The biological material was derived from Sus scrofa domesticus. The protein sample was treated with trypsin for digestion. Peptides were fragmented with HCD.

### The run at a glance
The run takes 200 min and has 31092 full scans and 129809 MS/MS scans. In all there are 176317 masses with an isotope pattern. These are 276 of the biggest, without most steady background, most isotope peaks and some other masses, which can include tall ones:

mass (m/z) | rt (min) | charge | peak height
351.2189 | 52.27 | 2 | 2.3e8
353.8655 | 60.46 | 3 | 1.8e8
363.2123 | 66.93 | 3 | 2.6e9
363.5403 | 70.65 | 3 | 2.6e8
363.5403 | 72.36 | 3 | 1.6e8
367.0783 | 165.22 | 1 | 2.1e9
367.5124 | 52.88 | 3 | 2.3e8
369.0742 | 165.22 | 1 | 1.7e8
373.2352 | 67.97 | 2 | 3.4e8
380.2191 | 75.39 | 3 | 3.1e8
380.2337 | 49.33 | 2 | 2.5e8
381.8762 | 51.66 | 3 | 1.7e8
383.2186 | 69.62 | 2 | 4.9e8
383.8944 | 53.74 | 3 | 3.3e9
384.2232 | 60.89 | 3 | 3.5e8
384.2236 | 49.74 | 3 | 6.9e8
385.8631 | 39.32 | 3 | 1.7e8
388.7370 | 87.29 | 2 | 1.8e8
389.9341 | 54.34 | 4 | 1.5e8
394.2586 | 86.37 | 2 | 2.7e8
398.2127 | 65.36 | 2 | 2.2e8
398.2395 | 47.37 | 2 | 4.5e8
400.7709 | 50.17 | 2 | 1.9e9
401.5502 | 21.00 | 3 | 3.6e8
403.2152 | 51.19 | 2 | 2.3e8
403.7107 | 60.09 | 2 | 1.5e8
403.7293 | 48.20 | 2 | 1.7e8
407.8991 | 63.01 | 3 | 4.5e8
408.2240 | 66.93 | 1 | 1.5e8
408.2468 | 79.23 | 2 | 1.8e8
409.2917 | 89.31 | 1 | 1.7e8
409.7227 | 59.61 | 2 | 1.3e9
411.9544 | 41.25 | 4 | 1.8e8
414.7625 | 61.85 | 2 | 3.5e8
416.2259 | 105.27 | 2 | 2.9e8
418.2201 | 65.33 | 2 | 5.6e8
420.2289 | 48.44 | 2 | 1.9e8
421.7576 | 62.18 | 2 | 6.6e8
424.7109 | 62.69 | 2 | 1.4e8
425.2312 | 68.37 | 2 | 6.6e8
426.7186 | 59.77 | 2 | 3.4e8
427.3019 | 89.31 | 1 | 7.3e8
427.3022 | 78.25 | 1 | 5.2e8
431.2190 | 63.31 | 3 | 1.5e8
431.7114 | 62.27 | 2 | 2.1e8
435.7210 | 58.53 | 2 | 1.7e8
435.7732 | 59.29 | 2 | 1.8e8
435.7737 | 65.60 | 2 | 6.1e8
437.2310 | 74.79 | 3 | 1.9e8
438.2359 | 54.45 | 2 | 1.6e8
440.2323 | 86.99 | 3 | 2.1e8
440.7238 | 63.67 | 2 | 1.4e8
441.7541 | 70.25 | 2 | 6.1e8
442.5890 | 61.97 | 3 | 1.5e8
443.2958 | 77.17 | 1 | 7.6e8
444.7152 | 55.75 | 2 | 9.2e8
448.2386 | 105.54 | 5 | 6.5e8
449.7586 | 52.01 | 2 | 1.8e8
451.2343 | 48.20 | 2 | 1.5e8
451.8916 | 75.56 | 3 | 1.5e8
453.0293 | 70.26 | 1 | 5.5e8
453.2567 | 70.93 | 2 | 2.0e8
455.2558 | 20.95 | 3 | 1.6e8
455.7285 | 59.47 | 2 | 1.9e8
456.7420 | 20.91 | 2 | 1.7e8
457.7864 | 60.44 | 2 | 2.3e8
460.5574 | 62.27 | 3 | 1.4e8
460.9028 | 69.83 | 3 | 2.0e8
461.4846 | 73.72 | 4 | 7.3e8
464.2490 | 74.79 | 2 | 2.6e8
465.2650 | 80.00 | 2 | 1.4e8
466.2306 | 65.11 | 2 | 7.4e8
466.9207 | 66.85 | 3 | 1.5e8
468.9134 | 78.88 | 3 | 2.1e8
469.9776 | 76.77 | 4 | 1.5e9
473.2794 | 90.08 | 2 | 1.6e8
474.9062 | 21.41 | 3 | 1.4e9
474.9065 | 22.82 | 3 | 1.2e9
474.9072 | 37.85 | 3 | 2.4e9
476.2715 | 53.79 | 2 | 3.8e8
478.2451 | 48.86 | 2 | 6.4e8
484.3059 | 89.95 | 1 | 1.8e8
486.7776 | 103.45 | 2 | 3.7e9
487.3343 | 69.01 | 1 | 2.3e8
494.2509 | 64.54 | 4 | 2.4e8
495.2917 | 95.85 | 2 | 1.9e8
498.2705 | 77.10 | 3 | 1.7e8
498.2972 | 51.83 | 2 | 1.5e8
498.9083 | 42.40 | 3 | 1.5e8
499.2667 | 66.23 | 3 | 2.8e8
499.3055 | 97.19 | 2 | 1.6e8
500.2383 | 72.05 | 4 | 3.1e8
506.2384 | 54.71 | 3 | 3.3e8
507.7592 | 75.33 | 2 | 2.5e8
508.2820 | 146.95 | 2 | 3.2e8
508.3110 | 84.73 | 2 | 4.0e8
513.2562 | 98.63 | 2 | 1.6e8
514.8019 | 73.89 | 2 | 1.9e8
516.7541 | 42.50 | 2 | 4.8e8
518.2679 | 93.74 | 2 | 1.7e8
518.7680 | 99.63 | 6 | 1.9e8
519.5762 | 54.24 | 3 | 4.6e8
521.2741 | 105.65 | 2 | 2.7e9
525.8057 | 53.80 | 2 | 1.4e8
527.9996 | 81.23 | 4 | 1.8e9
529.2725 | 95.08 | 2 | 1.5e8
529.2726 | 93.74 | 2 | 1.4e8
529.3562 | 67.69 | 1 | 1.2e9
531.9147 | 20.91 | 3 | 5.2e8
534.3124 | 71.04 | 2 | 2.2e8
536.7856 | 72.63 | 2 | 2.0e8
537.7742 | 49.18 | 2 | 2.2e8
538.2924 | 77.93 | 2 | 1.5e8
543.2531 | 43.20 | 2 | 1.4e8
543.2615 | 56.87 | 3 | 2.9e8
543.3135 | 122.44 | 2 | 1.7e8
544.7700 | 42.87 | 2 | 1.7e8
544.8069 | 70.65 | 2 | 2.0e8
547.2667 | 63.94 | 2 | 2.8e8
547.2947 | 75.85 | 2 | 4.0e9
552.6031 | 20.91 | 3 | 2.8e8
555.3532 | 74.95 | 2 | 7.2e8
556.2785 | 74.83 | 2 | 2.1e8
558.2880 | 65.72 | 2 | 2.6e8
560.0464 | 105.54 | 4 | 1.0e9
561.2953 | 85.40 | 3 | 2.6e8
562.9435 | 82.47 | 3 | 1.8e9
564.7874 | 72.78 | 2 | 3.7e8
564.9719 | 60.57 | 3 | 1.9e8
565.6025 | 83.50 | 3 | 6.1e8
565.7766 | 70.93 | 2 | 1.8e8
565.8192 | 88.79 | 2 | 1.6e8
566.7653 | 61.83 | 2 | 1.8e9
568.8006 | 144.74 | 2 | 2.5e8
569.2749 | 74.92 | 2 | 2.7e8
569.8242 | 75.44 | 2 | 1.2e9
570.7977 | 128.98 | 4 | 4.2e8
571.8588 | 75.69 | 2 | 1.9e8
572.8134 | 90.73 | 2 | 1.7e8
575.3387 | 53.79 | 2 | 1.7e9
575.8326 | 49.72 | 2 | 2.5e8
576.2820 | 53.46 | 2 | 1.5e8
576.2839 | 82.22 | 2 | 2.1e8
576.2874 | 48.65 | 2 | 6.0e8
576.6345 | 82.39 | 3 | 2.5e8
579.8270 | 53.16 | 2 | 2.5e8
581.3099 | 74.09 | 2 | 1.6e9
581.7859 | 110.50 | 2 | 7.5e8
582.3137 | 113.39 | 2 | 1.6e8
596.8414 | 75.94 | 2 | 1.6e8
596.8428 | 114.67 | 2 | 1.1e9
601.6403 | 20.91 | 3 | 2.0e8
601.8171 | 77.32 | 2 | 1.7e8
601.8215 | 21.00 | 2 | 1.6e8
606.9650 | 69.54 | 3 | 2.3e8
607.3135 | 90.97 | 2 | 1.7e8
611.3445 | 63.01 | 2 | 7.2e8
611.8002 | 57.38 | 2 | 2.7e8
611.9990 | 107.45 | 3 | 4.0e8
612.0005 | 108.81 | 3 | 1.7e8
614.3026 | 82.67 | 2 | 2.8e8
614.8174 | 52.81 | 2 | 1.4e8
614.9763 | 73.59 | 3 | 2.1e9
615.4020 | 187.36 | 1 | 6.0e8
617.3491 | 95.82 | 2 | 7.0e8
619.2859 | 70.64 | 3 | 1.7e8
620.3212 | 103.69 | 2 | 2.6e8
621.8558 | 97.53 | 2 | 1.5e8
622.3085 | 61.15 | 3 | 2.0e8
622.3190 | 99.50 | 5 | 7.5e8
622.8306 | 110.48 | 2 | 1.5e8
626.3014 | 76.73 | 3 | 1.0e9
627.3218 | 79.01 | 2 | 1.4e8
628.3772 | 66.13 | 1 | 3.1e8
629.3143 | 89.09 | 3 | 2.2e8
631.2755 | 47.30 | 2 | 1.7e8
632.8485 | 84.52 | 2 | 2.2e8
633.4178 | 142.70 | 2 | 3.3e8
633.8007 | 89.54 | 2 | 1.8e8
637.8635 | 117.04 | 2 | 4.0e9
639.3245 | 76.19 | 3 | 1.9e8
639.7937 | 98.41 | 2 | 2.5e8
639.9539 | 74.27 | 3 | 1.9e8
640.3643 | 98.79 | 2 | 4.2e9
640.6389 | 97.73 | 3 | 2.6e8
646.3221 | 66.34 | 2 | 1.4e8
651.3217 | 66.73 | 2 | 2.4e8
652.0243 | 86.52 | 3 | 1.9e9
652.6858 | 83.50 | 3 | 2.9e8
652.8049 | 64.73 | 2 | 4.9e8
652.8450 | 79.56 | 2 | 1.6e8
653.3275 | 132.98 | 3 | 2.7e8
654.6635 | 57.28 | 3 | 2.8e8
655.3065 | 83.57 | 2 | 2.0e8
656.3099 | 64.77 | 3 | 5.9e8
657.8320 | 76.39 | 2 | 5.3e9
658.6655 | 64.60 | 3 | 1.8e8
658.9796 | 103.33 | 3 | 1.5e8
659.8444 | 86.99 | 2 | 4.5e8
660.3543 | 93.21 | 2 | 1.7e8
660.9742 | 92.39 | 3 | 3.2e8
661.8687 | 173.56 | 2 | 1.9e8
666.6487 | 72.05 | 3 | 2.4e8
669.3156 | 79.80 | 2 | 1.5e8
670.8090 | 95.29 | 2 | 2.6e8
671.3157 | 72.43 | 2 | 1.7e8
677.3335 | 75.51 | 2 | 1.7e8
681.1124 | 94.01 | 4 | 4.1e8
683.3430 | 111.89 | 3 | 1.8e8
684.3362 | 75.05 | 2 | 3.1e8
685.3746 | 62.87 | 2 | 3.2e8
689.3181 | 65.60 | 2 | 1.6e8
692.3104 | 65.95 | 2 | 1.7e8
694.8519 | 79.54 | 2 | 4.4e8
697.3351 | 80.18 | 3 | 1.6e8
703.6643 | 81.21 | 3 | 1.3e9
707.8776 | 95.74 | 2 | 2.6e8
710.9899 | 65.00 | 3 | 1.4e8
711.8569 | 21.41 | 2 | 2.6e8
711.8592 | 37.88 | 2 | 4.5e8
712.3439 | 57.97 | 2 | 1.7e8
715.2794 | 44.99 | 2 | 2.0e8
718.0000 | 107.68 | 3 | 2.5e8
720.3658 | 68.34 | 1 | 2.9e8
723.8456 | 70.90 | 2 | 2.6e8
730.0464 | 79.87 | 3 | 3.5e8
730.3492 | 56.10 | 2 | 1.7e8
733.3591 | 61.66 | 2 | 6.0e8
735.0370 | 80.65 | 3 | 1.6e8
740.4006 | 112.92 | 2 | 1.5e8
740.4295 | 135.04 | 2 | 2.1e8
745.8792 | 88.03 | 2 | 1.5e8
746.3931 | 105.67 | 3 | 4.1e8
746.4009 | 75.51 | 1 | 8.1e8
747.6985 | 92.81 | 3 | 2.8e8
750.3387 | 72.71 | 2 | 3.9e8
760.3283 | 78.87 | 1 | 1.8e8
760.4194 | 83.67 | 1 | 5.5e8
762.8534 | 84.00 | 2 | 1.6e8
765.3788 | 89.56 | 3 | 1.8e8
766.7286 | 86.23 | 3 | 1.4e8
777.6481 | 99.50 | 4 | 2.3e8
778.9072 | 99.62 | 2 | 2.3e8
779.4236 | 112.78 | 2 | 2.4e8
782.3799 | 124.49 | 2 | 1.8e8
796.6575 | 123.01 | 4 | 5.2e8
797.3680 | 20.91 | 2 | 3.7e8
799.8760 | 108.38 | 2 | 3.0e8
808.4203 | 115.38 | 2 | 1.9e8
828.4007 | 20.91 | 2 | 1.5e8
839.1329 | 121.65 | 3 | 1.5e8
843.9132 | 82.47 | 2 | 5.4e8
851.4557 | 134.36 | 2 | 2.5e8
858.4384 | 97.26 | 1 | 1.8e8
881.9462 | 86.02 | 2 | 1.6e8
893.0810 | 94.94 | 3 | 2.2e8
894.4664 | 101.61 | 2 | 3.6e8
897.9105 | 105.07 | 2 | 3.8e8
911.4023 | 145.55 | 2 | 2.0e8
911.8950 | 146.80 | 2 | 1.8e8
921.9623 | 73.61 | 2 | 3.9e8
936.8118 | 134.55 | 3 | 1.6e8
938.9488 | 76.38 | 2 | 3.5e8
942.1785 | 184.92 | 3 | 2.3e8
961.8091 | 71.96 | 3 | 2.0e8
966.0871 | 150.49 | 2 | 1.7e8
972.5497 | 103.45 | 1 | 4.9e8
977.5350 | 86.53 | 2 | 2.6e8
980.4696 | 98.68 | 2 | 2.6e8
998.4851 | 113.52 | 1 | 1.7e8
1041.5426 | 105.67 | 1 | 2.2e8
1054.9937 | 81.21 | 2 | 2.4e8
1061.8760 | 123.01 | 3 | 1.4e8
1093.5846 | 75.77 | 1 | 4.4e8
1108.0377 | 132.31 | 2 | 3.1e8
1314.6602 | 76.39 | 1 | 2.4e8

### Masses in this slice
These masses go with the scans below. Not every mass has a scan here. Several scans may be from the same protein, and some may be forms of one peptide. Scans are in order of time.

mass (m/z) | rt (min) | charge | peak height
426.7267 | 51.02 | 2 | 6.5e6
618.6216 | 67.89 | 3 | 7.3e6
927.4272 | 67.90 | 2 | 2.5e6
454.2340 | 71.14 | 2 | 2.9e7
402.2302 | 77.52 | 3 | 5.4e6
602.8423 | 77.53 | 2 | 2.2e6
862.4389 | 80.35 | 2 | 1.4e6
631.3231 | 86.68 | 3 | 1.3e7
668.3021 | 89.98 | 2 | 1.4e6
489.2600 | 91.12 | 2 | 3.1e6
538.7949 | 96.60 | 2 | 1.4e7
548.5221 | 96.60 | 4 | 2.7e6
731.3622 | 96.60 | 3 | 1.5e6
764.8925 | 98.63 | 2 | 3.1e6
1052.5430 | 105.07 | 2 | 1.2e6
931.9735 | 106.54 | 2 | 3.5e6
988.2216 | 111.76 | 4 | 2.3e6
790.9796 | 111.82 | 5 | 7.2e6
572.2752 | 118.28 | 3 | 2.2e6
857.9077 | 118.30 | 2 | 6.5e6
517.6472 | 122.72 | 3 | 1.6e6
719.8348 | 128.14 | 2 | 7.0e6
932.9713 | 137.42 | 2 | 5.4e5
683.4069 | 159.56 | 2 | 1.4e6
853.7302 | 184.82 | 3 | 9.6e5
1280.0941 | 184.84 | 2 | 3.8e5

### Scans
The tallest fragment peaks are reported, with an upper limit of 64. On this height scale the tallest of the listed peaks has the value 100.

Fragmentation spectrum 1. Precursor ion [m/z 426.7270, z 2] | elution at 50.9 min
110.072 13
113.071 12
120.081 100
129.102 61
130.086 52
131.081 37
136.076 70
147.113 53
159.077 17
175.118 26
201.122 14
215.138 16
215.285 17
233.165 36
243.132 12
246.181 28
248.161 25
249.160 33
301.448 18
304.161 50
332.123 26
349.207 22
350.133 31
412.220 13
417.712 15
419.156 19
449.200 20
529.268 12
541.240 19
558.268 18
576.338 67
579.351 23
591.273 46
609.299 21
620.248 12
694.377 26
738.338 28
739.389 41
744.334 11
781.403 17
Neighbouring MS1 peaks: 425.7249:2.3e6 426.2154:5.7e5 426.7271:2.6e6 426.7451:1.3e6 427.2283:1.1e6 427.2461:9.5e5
Fragment assignments: 147.113 y1, 246.181 y2, 579.351 y5, 694.377 y6, 781.403 y7, 159.077 b2, 129.102 y1-18, 130.086 y1-17, 131.081 a2, 332.123 int. DSF-18, 350.133 int. DSF, 449.200 int. DSFV, 120.081 Imm-F
Assignment: ASDSFVVK
Posterior probability: 0.99

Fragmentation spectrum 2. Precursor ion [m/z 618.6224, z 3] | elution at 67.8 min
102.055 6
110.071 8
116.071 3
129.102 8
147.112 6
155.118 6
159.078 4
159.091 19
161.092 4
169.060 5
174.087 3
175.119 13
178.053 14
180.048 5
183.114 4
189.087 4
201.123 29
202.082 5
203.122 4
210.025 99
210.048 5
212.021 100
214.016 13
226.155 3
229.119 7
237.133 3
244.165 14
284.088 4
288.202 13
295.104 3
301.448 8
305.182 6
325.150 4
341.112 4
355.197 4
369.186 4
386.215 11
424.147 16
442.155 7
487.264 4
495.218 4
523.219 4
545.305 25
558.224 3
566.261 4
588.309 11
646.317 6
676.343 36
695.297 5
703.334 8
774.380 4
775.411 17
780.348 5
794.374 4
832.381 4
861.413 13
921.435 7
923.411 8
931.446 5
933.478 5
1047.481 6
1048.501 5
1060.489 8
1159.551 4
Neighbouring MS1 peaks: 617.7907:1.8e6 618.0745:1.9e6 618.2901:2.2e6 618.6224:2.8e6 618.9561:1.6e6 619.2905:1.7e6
Fragment assignments: 175.119 y1, 386.215 y3, 487.264 y4, 588.309 y5, 703.334 y6, 832.381 y7, 931.446 y8, 1060.489 y9, 1159.551 y10, 229.119 b2, 695.297 b6, 794.374 b7, 923.411 b8, 369.186 y3-17, 861.413 y15-17^2, 201.123 a2, 495.218 int. EHVE, 102.055 Imm-E, 110.071 Imm-H
Assignment: DLEAEHVEVEDTTPNR
Posterior probability: 0.99

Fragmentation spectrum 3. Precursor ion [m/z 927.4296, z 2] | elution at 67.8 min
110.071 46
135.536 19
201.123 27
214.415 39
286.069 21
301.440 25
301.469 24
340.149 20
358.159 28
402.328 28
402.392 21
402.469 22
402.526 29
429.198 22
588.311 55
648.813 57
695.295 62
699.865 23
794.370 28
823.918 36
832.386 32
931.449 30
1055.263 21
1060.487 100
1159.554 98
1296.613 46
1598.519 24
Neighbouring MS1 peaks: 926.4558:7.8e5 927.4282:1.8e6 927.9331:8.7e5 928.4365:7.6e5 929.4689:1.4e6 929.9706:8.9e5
Same neutral mass as scan 2, at another charge and at about the same time. Shared peaks include scan 2's b6, b7, y5, y7, y8, y9 and y10.
Fragment assignments: 588.311 y5, 832.386 y7, 931.449 y8, 1060.487 y9, 1159.554 y10, 1296.613 y11, 648.813 y11^2, 358.159 b3, 429.198 b4, 695.295 b6, 794.370 b7, 340.149 b3-18, 201.123 a2, 110.071 Imm-H
Assignment: DLEAEHVEVEDTTPNR
Posterior probability: 0.99

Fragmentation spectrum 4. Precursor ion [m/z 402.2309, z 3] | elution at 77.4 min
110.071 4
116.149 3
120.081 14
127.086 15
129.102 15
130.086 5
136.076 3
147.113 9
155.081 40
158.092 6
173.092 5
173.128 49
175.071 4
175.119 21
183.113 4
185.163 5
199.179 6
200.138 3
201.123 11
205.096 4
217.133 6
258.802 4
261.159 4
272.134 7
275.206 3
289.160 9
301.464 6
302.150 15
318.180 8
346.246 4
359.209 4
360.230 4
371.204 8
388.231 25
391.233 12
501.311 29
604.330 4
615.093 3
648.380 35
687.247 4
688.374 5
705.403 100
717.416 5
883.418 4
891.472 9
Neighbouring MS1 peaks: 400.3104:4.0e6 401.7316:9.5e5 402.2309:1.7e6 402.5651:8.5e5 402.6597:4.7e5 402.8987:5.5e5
Fragment assignments: 147.113 y1, 275.206 y2, 346.246 y3, 604.330 y5, 717.416 y6, 359.209 y6^2, 891.472 y8, 201.123 b2, 129.102 y1-18, 130.086 y1-17, 183.113 b2-18, 173.128 a2
Assignment: SLLSSLEEAKK
Posterior probability: 0.99

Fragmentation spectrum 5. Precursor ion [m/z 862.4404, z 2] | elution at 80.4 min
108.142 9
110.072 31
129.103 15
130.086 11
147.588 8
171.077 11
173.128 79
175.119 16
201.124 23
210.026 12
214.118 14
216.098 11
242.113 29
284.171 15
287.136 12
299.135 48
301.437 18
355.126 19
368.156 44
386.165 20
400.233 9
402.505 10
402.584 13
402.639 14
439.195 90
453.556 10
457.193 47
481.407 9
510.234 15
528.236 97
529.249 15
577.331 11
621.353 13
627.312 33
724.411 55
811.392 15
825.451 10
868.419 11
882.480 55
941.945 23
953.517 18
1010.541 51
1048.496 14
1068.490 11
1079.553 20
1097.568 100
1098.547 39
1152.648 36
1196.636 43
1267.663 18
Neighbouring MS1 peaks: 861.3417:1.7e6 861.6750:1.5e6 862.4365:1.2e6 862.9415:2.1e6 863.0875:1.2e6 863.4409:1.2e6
Fragment assignments: 175.119 y1, 400.233 y4, 724.411 y8, 825.451 y9, 882.480 y10, 953.517 y11, 1010.541 y12, 1097.568 y13, 1196.636 y14, 1267.663 y15, 171.077 b2, 242.113 b3, 299.135 b4, 386.165 b5, 528.236 b7, 627.312 b8, 1079.553 y13-18, 368.156 b5-18, 439.195 b6-18, 510.234 b7-18, 214.118 a3, 216.098 int. AGS, 287.136 int. AGSA
Assignment: (ac)-AGAGSAAVSGAGTPVAGPAGR
Posterior probability: 0.99

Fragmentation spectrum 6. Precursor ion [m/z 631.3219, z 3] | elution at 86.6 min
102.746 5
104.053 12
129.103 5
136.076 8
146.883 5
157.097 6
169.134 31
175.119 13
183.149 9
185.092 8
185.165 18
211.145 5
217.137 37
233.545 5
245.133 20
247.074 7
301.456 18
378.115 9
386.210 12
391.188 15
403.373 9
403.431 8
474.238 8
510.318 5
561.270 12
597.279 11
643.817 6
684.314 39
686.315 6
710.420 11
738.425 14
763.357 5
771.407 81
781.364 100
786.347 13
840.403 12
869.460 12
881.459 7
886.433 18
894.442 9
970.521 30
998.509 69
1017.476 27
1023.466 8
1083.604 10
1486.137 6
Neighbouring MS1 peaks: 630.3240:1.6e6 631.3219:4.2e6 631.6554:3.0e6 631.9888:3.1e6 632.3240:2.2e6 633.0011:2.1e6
Fragment assignments: 175.119 y1, 597.279 y4, 684.314 y5, 781.364 y6, 391.188 y6^2, 894.442 y7, 840.403 y14^2, 738.425 b7, 869.460 b8, 998.509 b9, 763.357 y6-18, 185.165 a2, 157.097 int. PS-28, 183.149 int. LP-28, 185.092 int. PS, 211.145 int. LP, 104.053 Imm-M, 136.076 Imm-Y
Assignment: VLSRPNAMELPSMYQR
Posterior probability: 0.99

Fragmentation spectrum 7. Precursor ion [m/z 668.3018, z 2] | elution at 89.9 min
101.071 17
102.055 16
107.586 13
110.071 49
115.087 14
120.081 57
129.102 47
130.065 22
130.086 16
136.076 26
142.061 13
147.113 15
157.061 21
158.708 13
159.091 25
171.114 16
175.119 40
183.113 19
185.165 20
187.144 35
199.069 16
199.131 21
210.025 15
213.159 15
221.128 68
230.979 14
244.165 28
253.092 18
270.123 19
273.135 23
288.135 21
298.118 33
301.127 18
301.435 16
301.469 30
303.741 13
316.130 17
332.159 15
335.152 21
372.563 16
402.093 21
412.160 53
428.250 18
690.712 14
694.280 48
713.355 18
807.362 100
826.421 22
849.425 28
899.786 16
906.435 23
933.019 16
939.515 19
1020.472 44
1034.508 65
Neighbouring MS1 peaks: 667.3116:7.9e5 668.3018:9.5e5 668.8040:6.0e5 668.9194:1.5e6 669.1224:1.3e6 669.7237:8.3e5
Fragment assignments: 175.119 y1, 335.152 y2, 694.280 y5, 807.362 y6, 906.435 y7, 1020.472 y8, 316.130 b2, 298.118 b2-18, 412.160 b3-18, 102.055 a1, 288.135 a2, 159.091 Imm-W
Assignment: EWNVLETEC(cam)R
Posterior probability: 0.99

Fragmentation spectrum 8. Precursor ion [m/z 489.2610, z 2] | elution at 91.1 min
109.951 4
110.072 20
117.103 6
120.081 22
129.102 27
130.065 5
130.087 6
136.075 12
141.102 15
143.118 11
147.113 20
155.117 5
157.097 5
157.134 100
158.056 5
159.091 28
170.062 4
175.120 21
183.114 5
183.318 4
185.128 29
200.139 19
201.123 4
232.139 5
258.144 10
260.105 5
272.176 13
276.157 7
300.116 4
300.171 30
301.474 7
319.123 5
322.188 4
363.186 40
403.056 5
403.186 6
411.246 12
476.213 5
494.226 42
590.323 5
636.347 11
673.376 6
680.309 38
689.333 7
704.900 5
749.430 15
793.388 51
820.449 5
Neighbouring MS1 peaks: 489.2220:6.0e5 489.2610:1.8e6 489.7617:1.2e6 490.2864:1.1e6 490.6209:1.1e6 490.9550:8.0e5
Fragment assignments: 147.113 y1, 276.157 y2, 363.186 y3, 494.226 y4, 680.309 y5, 793.388 y6, 185.128 b2, 129.102 y1-18, 130.087 y1-17, 258.144 y2-18, 476.213 y4-18, 157.134 a2, 272.176 int. LW-28, 300.171 int. LW, 159.091 Imm-W
Assignment: AILWMSEK
Posterior probability: 0.99

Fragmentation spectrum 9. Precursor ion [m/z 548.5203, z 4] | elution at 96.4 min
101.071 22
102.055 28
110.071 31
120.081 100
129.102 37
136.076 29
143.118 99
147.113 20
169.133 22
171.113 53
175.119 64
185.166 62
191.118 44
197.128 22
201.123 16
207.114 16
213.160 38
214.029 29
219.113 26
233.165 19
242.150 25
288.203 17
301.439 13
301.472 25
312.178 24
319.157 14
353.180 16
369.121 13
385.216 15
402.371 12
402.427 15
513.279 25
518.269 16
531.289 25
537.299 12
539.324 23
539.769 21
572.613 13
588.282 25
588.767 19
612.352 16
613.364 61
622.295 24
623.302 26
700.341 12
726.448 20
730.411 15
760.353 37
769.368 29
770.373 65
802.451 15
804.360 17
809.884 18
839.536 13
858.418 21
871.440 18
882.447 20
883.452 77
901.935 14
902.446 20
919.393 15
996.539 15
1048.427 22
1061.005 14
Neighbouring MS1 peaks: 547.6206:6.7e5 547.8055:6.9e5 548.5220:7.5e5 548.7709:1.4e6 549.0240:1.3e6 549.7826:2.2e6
Fragment assignments: 175.119 y1, 312.178 y2, 588.282 y4, 804.360 y6, 919.393 y7, 1048.427 y8, 588.767 y9^2, 760.353 y12^2, 809.884 y13^2, 858.418 y14^2, 572.613 y14^3, 901.935 y15^2, 171.113 b2, 242.150 b3, 902.446 b9, 143.118 a2, 102.055 Imm-E, 110.071 Imm-H, 120.081 Imm-F
Assignment: AVAFSPVTELKEDTDFEHR
Posterior probability: 0.99

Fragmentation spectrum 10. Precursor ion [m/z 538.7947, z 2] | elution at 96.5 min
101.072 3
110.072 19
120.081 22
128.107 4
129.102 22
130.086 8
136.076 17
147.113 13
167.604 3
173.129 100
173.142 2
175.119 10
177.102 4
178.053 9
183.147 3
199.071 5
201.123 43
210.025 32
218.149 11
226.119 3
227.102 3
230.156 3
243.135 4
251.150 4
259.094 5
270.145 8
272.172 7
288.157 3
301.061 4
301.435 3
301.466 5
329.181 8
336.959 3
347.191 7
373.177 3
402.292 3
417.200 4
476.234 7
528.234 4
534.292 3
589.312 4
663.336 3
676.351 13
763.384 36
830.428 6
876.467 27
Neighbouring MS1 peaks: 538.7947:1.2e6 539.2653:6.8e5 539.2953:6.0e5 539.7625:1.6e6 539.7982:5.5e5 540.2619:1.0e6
Against scan 4, this peptide measures about 128.10 Da lighter. Shared peaks include scan 4's b2 and y1. Moved by the same mass: scan 4's y3 to 218.149 (y2 here), y5 to 476.234 (y4 here), y8 to 763.384 (y7 here).
Fragment assignments: 147.113 y1, 218.149 y2, 347.191 y3, 476.234 y4, 676.351 y6, 763.384 y7, 876.467 y8, 201.123 b2, 129.102 y1-18, 130.086 y1-17, 329.181 y3-18, 173.129 a2, 243.135 int. LE, 259.094 int. EE, 270.145 int. LSS-18, 288.157 int. LSS, 417.200 int. SSLE
Assignment: SLLSSLEEAK
Posterior probability: 0.99

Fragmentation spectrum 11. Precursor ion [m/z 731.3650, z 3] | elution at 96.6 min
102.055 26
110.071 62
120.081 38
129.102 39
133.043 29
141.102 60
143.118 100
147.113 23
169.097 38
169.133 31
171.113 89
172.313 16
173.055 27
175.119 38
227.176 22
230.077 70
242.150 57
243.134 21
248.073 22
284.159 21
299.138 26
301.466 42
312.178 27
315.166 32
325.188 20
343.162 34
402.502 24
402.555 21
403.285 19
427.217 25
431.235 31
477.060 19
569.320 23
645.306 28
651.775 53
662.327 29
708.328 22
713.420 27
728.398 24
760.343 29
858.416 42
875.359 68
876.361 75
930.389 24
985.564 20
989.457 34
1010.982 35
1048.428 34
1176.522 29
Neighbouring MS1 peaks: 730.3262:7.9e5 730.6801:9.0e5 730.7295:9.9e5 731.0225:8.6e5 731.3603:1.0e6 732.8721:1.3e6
Fragment assignments: 175.119 y1, 312.178 y2, 1048.428 y8, 1176.522 y9, 645.306 y10^2, 760.343 y12^2, 858.416 y14^2, 1010.982 y17^2, 171.113 b2, 242.150 b3, 343.162 y5-18^2, 143.118 a2, 284.159 int. SPV, 427.217 int. PVTE, 102.055 Imm-E, 110.071 Imm-H, 120.081 Imm-F
Assignment: AVAFSPVTELKEDTDFEHR with an M+1 precursor
Posterior probability: 0.99

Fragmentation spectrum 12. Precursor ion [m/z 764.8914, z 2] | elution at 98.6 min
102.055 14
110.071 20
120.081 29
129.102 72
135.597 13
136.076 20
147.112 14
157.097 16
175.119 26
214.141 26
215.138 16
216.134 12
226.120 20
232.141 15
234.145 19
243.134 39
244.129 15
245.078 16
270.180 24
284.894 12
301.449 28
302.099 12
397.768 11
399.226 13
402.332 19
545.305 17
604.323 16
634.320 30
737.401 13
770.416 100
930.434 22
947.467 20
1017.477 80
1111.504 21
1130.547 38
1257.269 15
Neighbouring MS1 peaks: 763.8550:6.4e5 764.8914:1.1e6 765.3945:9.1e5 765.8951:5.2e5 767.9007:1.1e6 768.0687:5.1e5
Fragment assignments: 175.119 y1, 232.141 y2, 545.305 y5, 770.416 y7, 930.434 y8, 1017.477 y9, 1130.547 y10, 157.097 b2, 270.180 b3, 399.226 b4, 129.102 a2, 215.138 int. LE-28, 226.120 int. PQ, 243.134 int. LE, 102.055 Imm-E
Assignment: GVLELSC(cam)PQALEGR
Posterior probability: 0.99

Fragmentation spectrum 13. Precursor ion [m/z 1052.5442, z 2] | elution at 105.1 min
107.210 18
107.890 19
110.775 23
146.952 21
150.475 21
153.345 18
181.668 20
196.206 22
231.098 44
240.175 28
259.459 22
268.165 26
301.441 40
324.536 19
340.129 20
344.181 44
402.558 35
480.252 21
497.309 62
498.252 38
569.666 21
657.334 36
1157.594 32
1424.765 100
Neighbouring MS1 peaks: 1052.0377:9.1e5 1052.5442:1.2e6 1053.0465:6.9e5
Fragment assignments: 497.309 y5, 657.334 y6, 1157.594 y11, 1424.765 y14, 231.098 b2, 344.181 b3, 498.252 b5-18, 268.165 int. PGI
Assignment: TELATYPGITVSNVC(cam)PGPVK with an M+1 precursor
Posterior probability: 0.90

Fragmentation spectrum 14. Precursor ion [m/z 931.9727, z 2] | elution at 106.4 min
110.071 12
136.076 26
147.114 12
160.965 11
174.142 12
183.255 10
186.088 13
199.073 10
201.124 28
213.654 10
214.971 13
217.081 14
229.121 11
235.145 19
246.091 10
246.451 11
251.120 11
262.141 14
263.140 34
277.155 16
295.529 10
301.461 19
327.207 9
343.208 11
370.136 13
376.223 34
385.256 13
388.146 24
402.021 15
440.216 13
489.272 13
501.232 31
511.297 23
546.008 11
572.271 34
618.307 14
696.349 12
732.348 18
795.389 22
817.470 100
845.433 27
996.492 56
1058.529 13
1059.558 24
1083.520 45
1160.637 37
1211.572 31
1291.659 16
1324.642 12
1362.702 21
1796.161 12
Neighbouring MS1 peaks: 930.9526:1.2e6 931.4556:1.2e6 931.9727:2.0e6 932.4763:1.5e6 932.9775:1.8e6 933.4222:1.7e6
Fragment assignments: 343.208 y3, 511.297 y5, 996.492 y10, 1083.520 y11, 1211.572 y12, 1324.642 y13, 263.140 b2, 376.223 b3, 235.145 a2, 440.216 int. YIY, 136.076 Imm-Y
Assignment: VYIYLQSPAGMEPAPAR
Posterior probability: 0.99

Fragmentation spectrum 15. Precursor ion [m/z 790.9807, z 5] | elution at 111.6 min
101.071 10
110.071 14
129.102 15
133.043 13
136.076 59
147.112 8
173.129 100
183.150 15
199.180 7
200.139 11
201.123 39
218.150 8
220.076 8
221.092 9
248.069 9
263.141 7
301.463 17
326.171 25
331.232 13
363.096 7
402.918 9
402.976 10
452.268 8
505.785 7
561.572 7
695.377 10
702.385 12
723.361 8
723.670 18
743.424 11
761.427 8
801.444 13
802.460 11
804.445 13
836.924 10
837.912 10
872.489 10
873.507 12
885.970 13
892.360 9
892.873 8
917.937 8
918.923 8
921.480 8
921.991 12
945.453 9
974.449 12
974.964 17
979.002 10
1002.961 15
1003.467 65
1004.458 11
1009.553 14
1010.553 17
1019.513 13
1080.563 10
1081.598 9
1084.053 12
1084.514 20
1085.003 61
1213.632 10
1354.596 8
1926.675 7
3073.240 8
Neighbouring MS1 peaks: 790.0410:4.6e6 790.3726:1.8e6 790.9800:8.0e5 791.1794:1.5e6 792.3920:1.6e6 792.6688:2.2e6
Fragment assignments: 147.112 y1, 218.150 y2, 331.232 y3, 743.424 y7, 804.445 y15^2, 885.970 y16^2, 921.480 y17^2, 979.002 y18^2, 1084.053 y20^2, 248.069 b2, 363.096 b3, 561.572 b16^3, 892.360 b17^2, 129.102 y1-18, 200.139 y2-18, 201.123 y2-17, 695.377 y13-18^2, 133.043 a1, 220.076 a2, 326.171 int. PLD, 101.071 Imm-Q, 110.071 Imm-H, 136.076 Imm-Y
Assignment: C(cam)SDAAGYPHATHDLEGTPLDAYSIQGQHTISPLDLAK with an M+1 precursor
Posterior probability: 0.90

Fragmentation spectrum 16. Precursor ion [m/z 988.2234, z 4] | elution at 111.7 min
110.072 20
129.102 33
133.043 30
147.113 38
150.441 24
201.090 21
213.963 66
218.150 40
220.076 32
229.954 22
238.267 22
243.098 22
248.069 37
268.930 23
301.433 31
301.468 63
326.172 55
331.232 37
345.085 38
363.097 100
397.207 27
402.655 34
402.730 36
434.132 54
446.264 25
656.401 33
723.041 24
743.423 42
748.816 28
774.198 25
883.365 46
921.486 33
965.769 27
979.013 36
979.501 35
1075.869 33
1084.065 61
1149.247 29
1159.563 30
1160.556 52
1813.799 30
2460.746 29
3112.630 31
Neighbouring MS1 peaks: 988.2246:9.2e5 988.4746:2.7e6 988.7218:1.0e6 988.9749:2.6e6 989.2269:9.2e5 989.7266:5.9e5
Fragment assignments: 147.113 y1, 218.150 y2, 331.232 y3, 446.264 y4, 656.401 y6, 743.423 y7, 921.486 y17^2, 979.013 y18^2, 1084.065 y20^2, 723.041 y20^3, 1075.869 y30^3, 1149.247 y32^3, 248.069 b2, 363.097 b3, 434.132 b4, 748.816 b14^2, 129.102 y1-18, 345.085 b3-18, 883.365 b17-18^2, 133.043 a1, 220.076 a2, 326.172 int. PLD, 397.207 int. PLDA, 110.072 Imm-H
Assignment: C(cam)SDAAGYPHATHDLEGTPLDAYSIQGQHTISPLDLAK
Posterior probability: 0.90

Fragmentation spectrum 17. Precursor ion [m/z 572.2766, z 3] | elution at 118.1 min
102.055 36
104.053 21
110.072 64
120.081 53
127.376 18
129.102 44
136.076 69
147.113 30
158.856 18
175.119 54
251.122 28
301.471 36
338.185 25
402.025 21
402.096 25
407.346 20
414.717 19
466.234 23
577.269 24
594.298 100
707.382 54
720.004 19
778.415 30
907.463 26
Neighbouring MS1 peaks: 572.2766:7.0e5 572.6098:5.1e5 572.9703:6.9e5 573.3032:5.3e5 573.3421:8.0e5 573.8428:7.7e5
Fragment assignments: 175.119 y1, 338.185 y2, 466.234 y3, 594.298 y4, 707.382 y5, 778.415 y6, 907.463 y7, 577.269 y4-17, 251.122 a2, 102.055 Imm-E, 104.053 Imm-M, 120.081 Imm-F, 136.076 Imm-Y
Assignment: FMETVAEEALQQYR
Posterior probability: 0.99

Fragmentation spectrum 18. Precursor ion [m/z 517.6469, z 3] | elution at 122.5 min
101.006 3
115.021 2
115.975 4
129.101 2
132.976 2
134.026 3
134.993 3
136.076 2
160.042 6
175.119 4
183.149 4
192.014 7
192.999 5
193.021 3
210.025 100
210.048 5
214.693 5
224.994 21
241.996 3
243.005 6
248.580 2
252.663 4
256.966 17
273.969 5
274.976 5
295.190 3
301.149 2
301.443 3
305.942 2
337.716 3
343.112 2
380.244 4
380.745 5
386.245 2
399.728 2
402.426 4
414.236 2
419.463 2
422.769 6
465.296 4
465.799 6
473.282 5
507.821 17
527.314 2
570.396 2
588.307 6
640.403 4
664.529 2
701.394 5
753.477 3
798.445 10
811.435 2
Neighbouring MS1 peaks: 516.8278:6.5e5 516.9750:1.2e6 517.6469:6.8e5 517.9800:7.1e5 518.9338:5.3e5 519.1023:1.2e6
Fragment assignments: 175.119 y1, 473.282 y4, 588.307 y5, 701.394 y6, 798.445 y7, 399.728 y7^2, 301.149 b3, 414.236 b4, 527.314 b5, 640.403 b6, 753.477 b7
Assignment: GKDILILPLDLANR
Posterior probability: 0.90

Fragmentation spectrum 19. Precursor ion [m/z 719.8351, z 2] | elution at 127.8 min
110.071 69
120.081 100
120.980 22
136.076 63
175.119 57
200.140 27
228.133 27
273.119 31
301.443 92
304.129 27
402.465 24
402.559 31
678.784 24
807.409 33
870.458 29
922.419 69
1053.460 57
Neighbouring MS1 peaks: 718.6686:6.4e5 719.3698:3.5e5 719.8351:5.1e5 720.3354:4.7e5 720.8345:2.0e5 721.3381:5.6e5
Fragment assignments: 175.119 y1, 807.409 y6, 922.419 y7, 1053.460 y8, 273.119 b3, 200.140 int. NI-28, 228.133 int. NI, 120.081 Imm-F
Assignment: ASNIMDELFQDR
Posterior probability: 0.90

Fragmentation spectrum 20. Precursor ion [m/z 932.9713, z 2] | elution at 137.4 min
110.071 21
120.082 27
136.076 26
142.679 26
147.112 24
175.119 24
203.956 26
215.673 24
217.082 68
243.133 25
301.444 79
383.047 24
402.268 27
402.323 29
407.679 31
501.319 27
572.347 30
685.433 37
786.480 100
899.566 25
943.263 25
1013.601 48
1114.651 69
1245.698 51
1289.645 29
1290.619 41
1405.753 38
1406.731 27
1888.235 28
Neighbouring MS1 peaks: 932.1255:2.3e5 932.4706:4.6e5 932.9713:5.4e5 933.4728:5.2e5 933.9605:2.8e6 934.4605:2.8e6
Fragment assignments: 175.119 y1, 501.319 y4, 572.347 y5, 685.433 y6, 786.480 y7, 899.566 y8, 1013.601 y9, 1114.651 y10, 1245.698 y11, 1405.753 y12, 217.082 b2, 243.133 int. EL
Assignment: SELEC(cam)MTNITLANVIR with an M+1 precursor
Posterior probability: 0.99

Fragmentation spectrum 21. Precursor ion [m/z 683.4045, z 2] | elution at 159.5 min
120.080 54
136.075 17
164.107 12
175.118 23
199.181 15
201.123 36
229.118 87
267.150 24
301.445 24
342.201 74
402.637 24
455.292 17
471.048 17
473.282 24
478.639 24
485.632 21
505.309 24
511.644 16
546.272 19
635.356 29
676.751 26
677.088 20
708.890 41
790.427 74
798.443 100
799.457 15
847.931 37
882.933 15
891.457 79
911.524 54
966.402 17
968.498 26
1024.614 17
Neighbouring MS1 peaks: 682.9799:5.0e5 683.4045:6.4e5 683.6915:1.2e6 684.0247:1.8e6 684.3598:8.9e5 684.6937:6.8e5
Relative to scan 18, this peptide measures about 185.12 Da lighter. Shared peaks include scan 18's y1, y4 and y7. Shifted by that mass: that scan's b4 to 229.118 (b2 here).
Fragment assignments: 175.118 y1, 473.282 y4, 798.443 y7, 911.524 y8, 1024.614 y9, 229.118 b2, 342.201 b3, 455.292 b4, 201.123 a2
Assignment: DILILPLDLANR
Posterior probability: 0.90

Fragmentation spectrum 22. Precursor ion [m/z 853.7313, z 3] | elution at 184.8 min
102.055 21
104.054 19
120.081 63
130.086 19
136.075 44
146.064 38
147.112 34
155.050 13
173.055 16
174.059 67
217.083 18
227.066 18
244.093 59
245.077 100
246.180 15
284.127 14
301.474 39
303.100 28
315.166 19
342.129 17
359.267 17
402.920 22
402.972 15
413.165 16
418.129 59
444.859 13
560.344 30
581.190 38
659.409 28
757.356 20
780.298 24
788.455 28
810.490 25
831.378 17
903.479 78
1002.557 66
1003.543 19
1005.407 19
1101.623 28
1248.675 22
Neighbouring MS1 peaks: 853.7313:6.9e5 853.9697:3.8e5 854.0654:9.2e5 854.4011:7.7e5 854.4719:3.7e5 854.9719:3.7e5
Fragment assignments: 147.112 y1, 246.180 y2, 359.267 y3, 560.344 y5, 659.409 y6, 788.455 y7, 903.479 y8, 1002.557 y9, 1101.623 y10, 1248.675 y11, 174.059 b1, 303.100 b2, 418.129 b3, 581.190 b4, 780.298 b6, 130.086 y1-17, 146.064 a1, 217.083 int. ED-28, 227.066 int. ED-18, 245.077 int. ED, 315.166 int. SNI, 102.055 Imm-E, 104.054 Imm-M, 120.081 Imm-F, 136.075 Imm-Y
Assignment: (ac)-MEDYQATEETAFVVDEVSNIVK
Posterior probability: 0.99

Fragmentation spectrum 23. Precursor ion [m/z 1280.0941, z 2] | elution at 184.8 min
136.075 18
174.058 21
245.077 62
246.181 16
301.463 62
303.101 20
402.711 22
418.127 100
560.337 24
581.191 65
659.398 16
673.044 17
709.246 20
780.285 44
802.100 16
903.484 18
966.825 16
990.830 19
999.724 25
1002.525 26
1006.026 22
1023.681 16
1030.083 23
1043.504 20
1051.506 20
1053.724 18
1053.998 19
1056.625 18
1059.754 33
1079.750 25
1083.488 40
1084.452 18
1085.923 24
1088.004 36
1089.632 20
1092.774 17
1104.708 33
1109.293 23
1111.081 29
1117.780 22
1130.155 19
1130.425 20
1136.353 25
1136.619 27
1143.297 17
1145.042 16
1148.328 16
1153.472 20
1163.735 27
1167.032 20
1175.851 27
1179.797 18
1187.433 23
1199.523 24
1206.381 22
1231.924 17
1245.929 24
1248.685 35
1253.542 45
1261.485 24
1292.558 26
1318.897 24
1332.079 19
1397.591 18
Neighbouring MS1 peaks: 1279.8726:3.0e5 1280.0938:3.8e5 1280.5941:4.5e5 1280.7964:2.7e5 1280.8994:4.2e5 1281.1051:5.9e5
Same neutral mass as scan 22, in a different charge state and at about the same time. Recurring here: that scan's b2, b3, b4, b6, y2, y5, y8 and y11.
Fragment assignments: 246.181 y2, 560.337 y5, 903.484 y8, 1248.685 y11, 174.058 b1, 303.101 b2, 418.127 b3, 581.191 b4, 709.246 b5, 780.285 b6, 136.075 Imm-Y
Assignment: (ac)-MEDYQATEETAFVVDEVSNIVK
Posterior probability: 0.99

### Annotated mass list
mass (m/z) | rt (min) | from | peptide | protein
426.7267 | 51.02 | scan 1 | ASDSFVVK | DDX1
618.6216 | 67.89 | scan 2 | DLEAEHVEVEDTTPNR | BOLA2
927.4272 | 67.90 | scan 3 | DLEAEHVEVEDTTPNR | BOLA2
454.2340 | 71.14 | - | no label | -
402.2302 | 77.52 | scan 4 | SLLSSLEEAKK | CLU
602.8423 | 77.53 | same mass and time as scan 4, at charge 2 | SLLSSLEEAKK | CLU
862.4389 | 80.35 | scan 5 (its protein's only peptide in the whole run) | (ac)-AGAGSAAVSGAGTPVAGPAGR | SNAPIN (rests on one peptide)
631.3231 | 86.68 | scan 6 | VLSRPNAMELPSMYQR | PHB2
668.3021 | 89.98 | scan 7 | EWNVLETEC(cam)R | SLMAP
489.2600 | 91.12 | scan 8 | AILWMSEK | ATP-dependent 6-phosphofructokinase (A0A480UKG5)
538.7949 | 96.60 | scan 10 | SLLSSLEEAK | CLU
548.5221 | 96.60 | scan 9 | AVAFSPVTELKEDTDFEHR | ATP-dependent 6-phosphofructokinase (A0A480UKG5)
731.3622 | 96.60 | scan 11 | AVAFSPVTELKEDTDFEHR with an M+1 precursor | ATP-dependent 6-phosphofructokinase (A0A480UKG5)
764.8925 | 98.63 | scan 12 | GVLELSC(cam)PQALEGR | Integrin alpha-5 (A0A481ARM8)
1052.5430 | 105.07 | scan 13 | TELATYPGITVSNVC(cam)PGPVK with an M+1 precursor | DHRS7
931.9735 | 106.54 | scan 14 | VYIYLQSPAGMEPAPAR | Integrin alpha-5 (A0A481ARM8)
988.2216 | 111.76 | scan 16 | C(cam)SDAAGYPHATHDLEGTPLDAYSIQGQHTISPLDLAK | PCBP1
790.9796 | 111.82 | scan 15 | C(cam)SDAAGYPHATHDLEGTPLDAYSIQGQHTISPLDLAK with an M+1 precursor | PCBP1
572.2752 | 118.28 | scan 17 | FMETVAEEALQQYR | CLU
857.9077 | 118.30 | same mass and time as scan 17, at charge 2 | FMETVAEEALQQYR | CLU
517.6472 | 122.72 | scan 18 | GKDILILPLDLANR | DHRS7
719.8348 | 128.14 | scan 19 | ASNIMDELFQDR | CLU
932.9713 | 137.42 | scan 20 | SELEC(cam)MTNITLANVIR with an M+1 precursor | WASF2
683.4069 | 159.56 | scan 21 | DILILPLDLANR | DHRS7
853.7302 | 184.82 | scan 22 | (ac)-MEDYQATEETAFVVDEVSNIVK | DYNLT1
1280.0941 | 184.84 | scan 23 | (ac)-MEDYQATEETAFVVDEVSNIVK | DYNLT1

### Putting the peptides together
- Scans 4, 10, 17 and 19: 4 peptides of Clusterin (CLU, Q29549). These scans cover residues 69-79, 183-194 and 427-440 of its 446 residues.
- Scans 8, 9 and 11: 2 peptides of ATP-dependent 6-phosphofructokinase (A0A480UKG5). These scans cover residues 682-689 and 716-734 of its 780 residues.
- Scans 12 and 14: 2 peptides of Integrin alpha-5 (A0A481ARM8). These scans cover residues 420-436 and 898-911 of its 1106 residues.
- Scans 13, 18 and 21: 3 peptides of Dehydrogenase/reductase 7 (DHRS7, A0A4X1W7G7). These scans cover residues 102-115 and 219-238 of its 339 residues.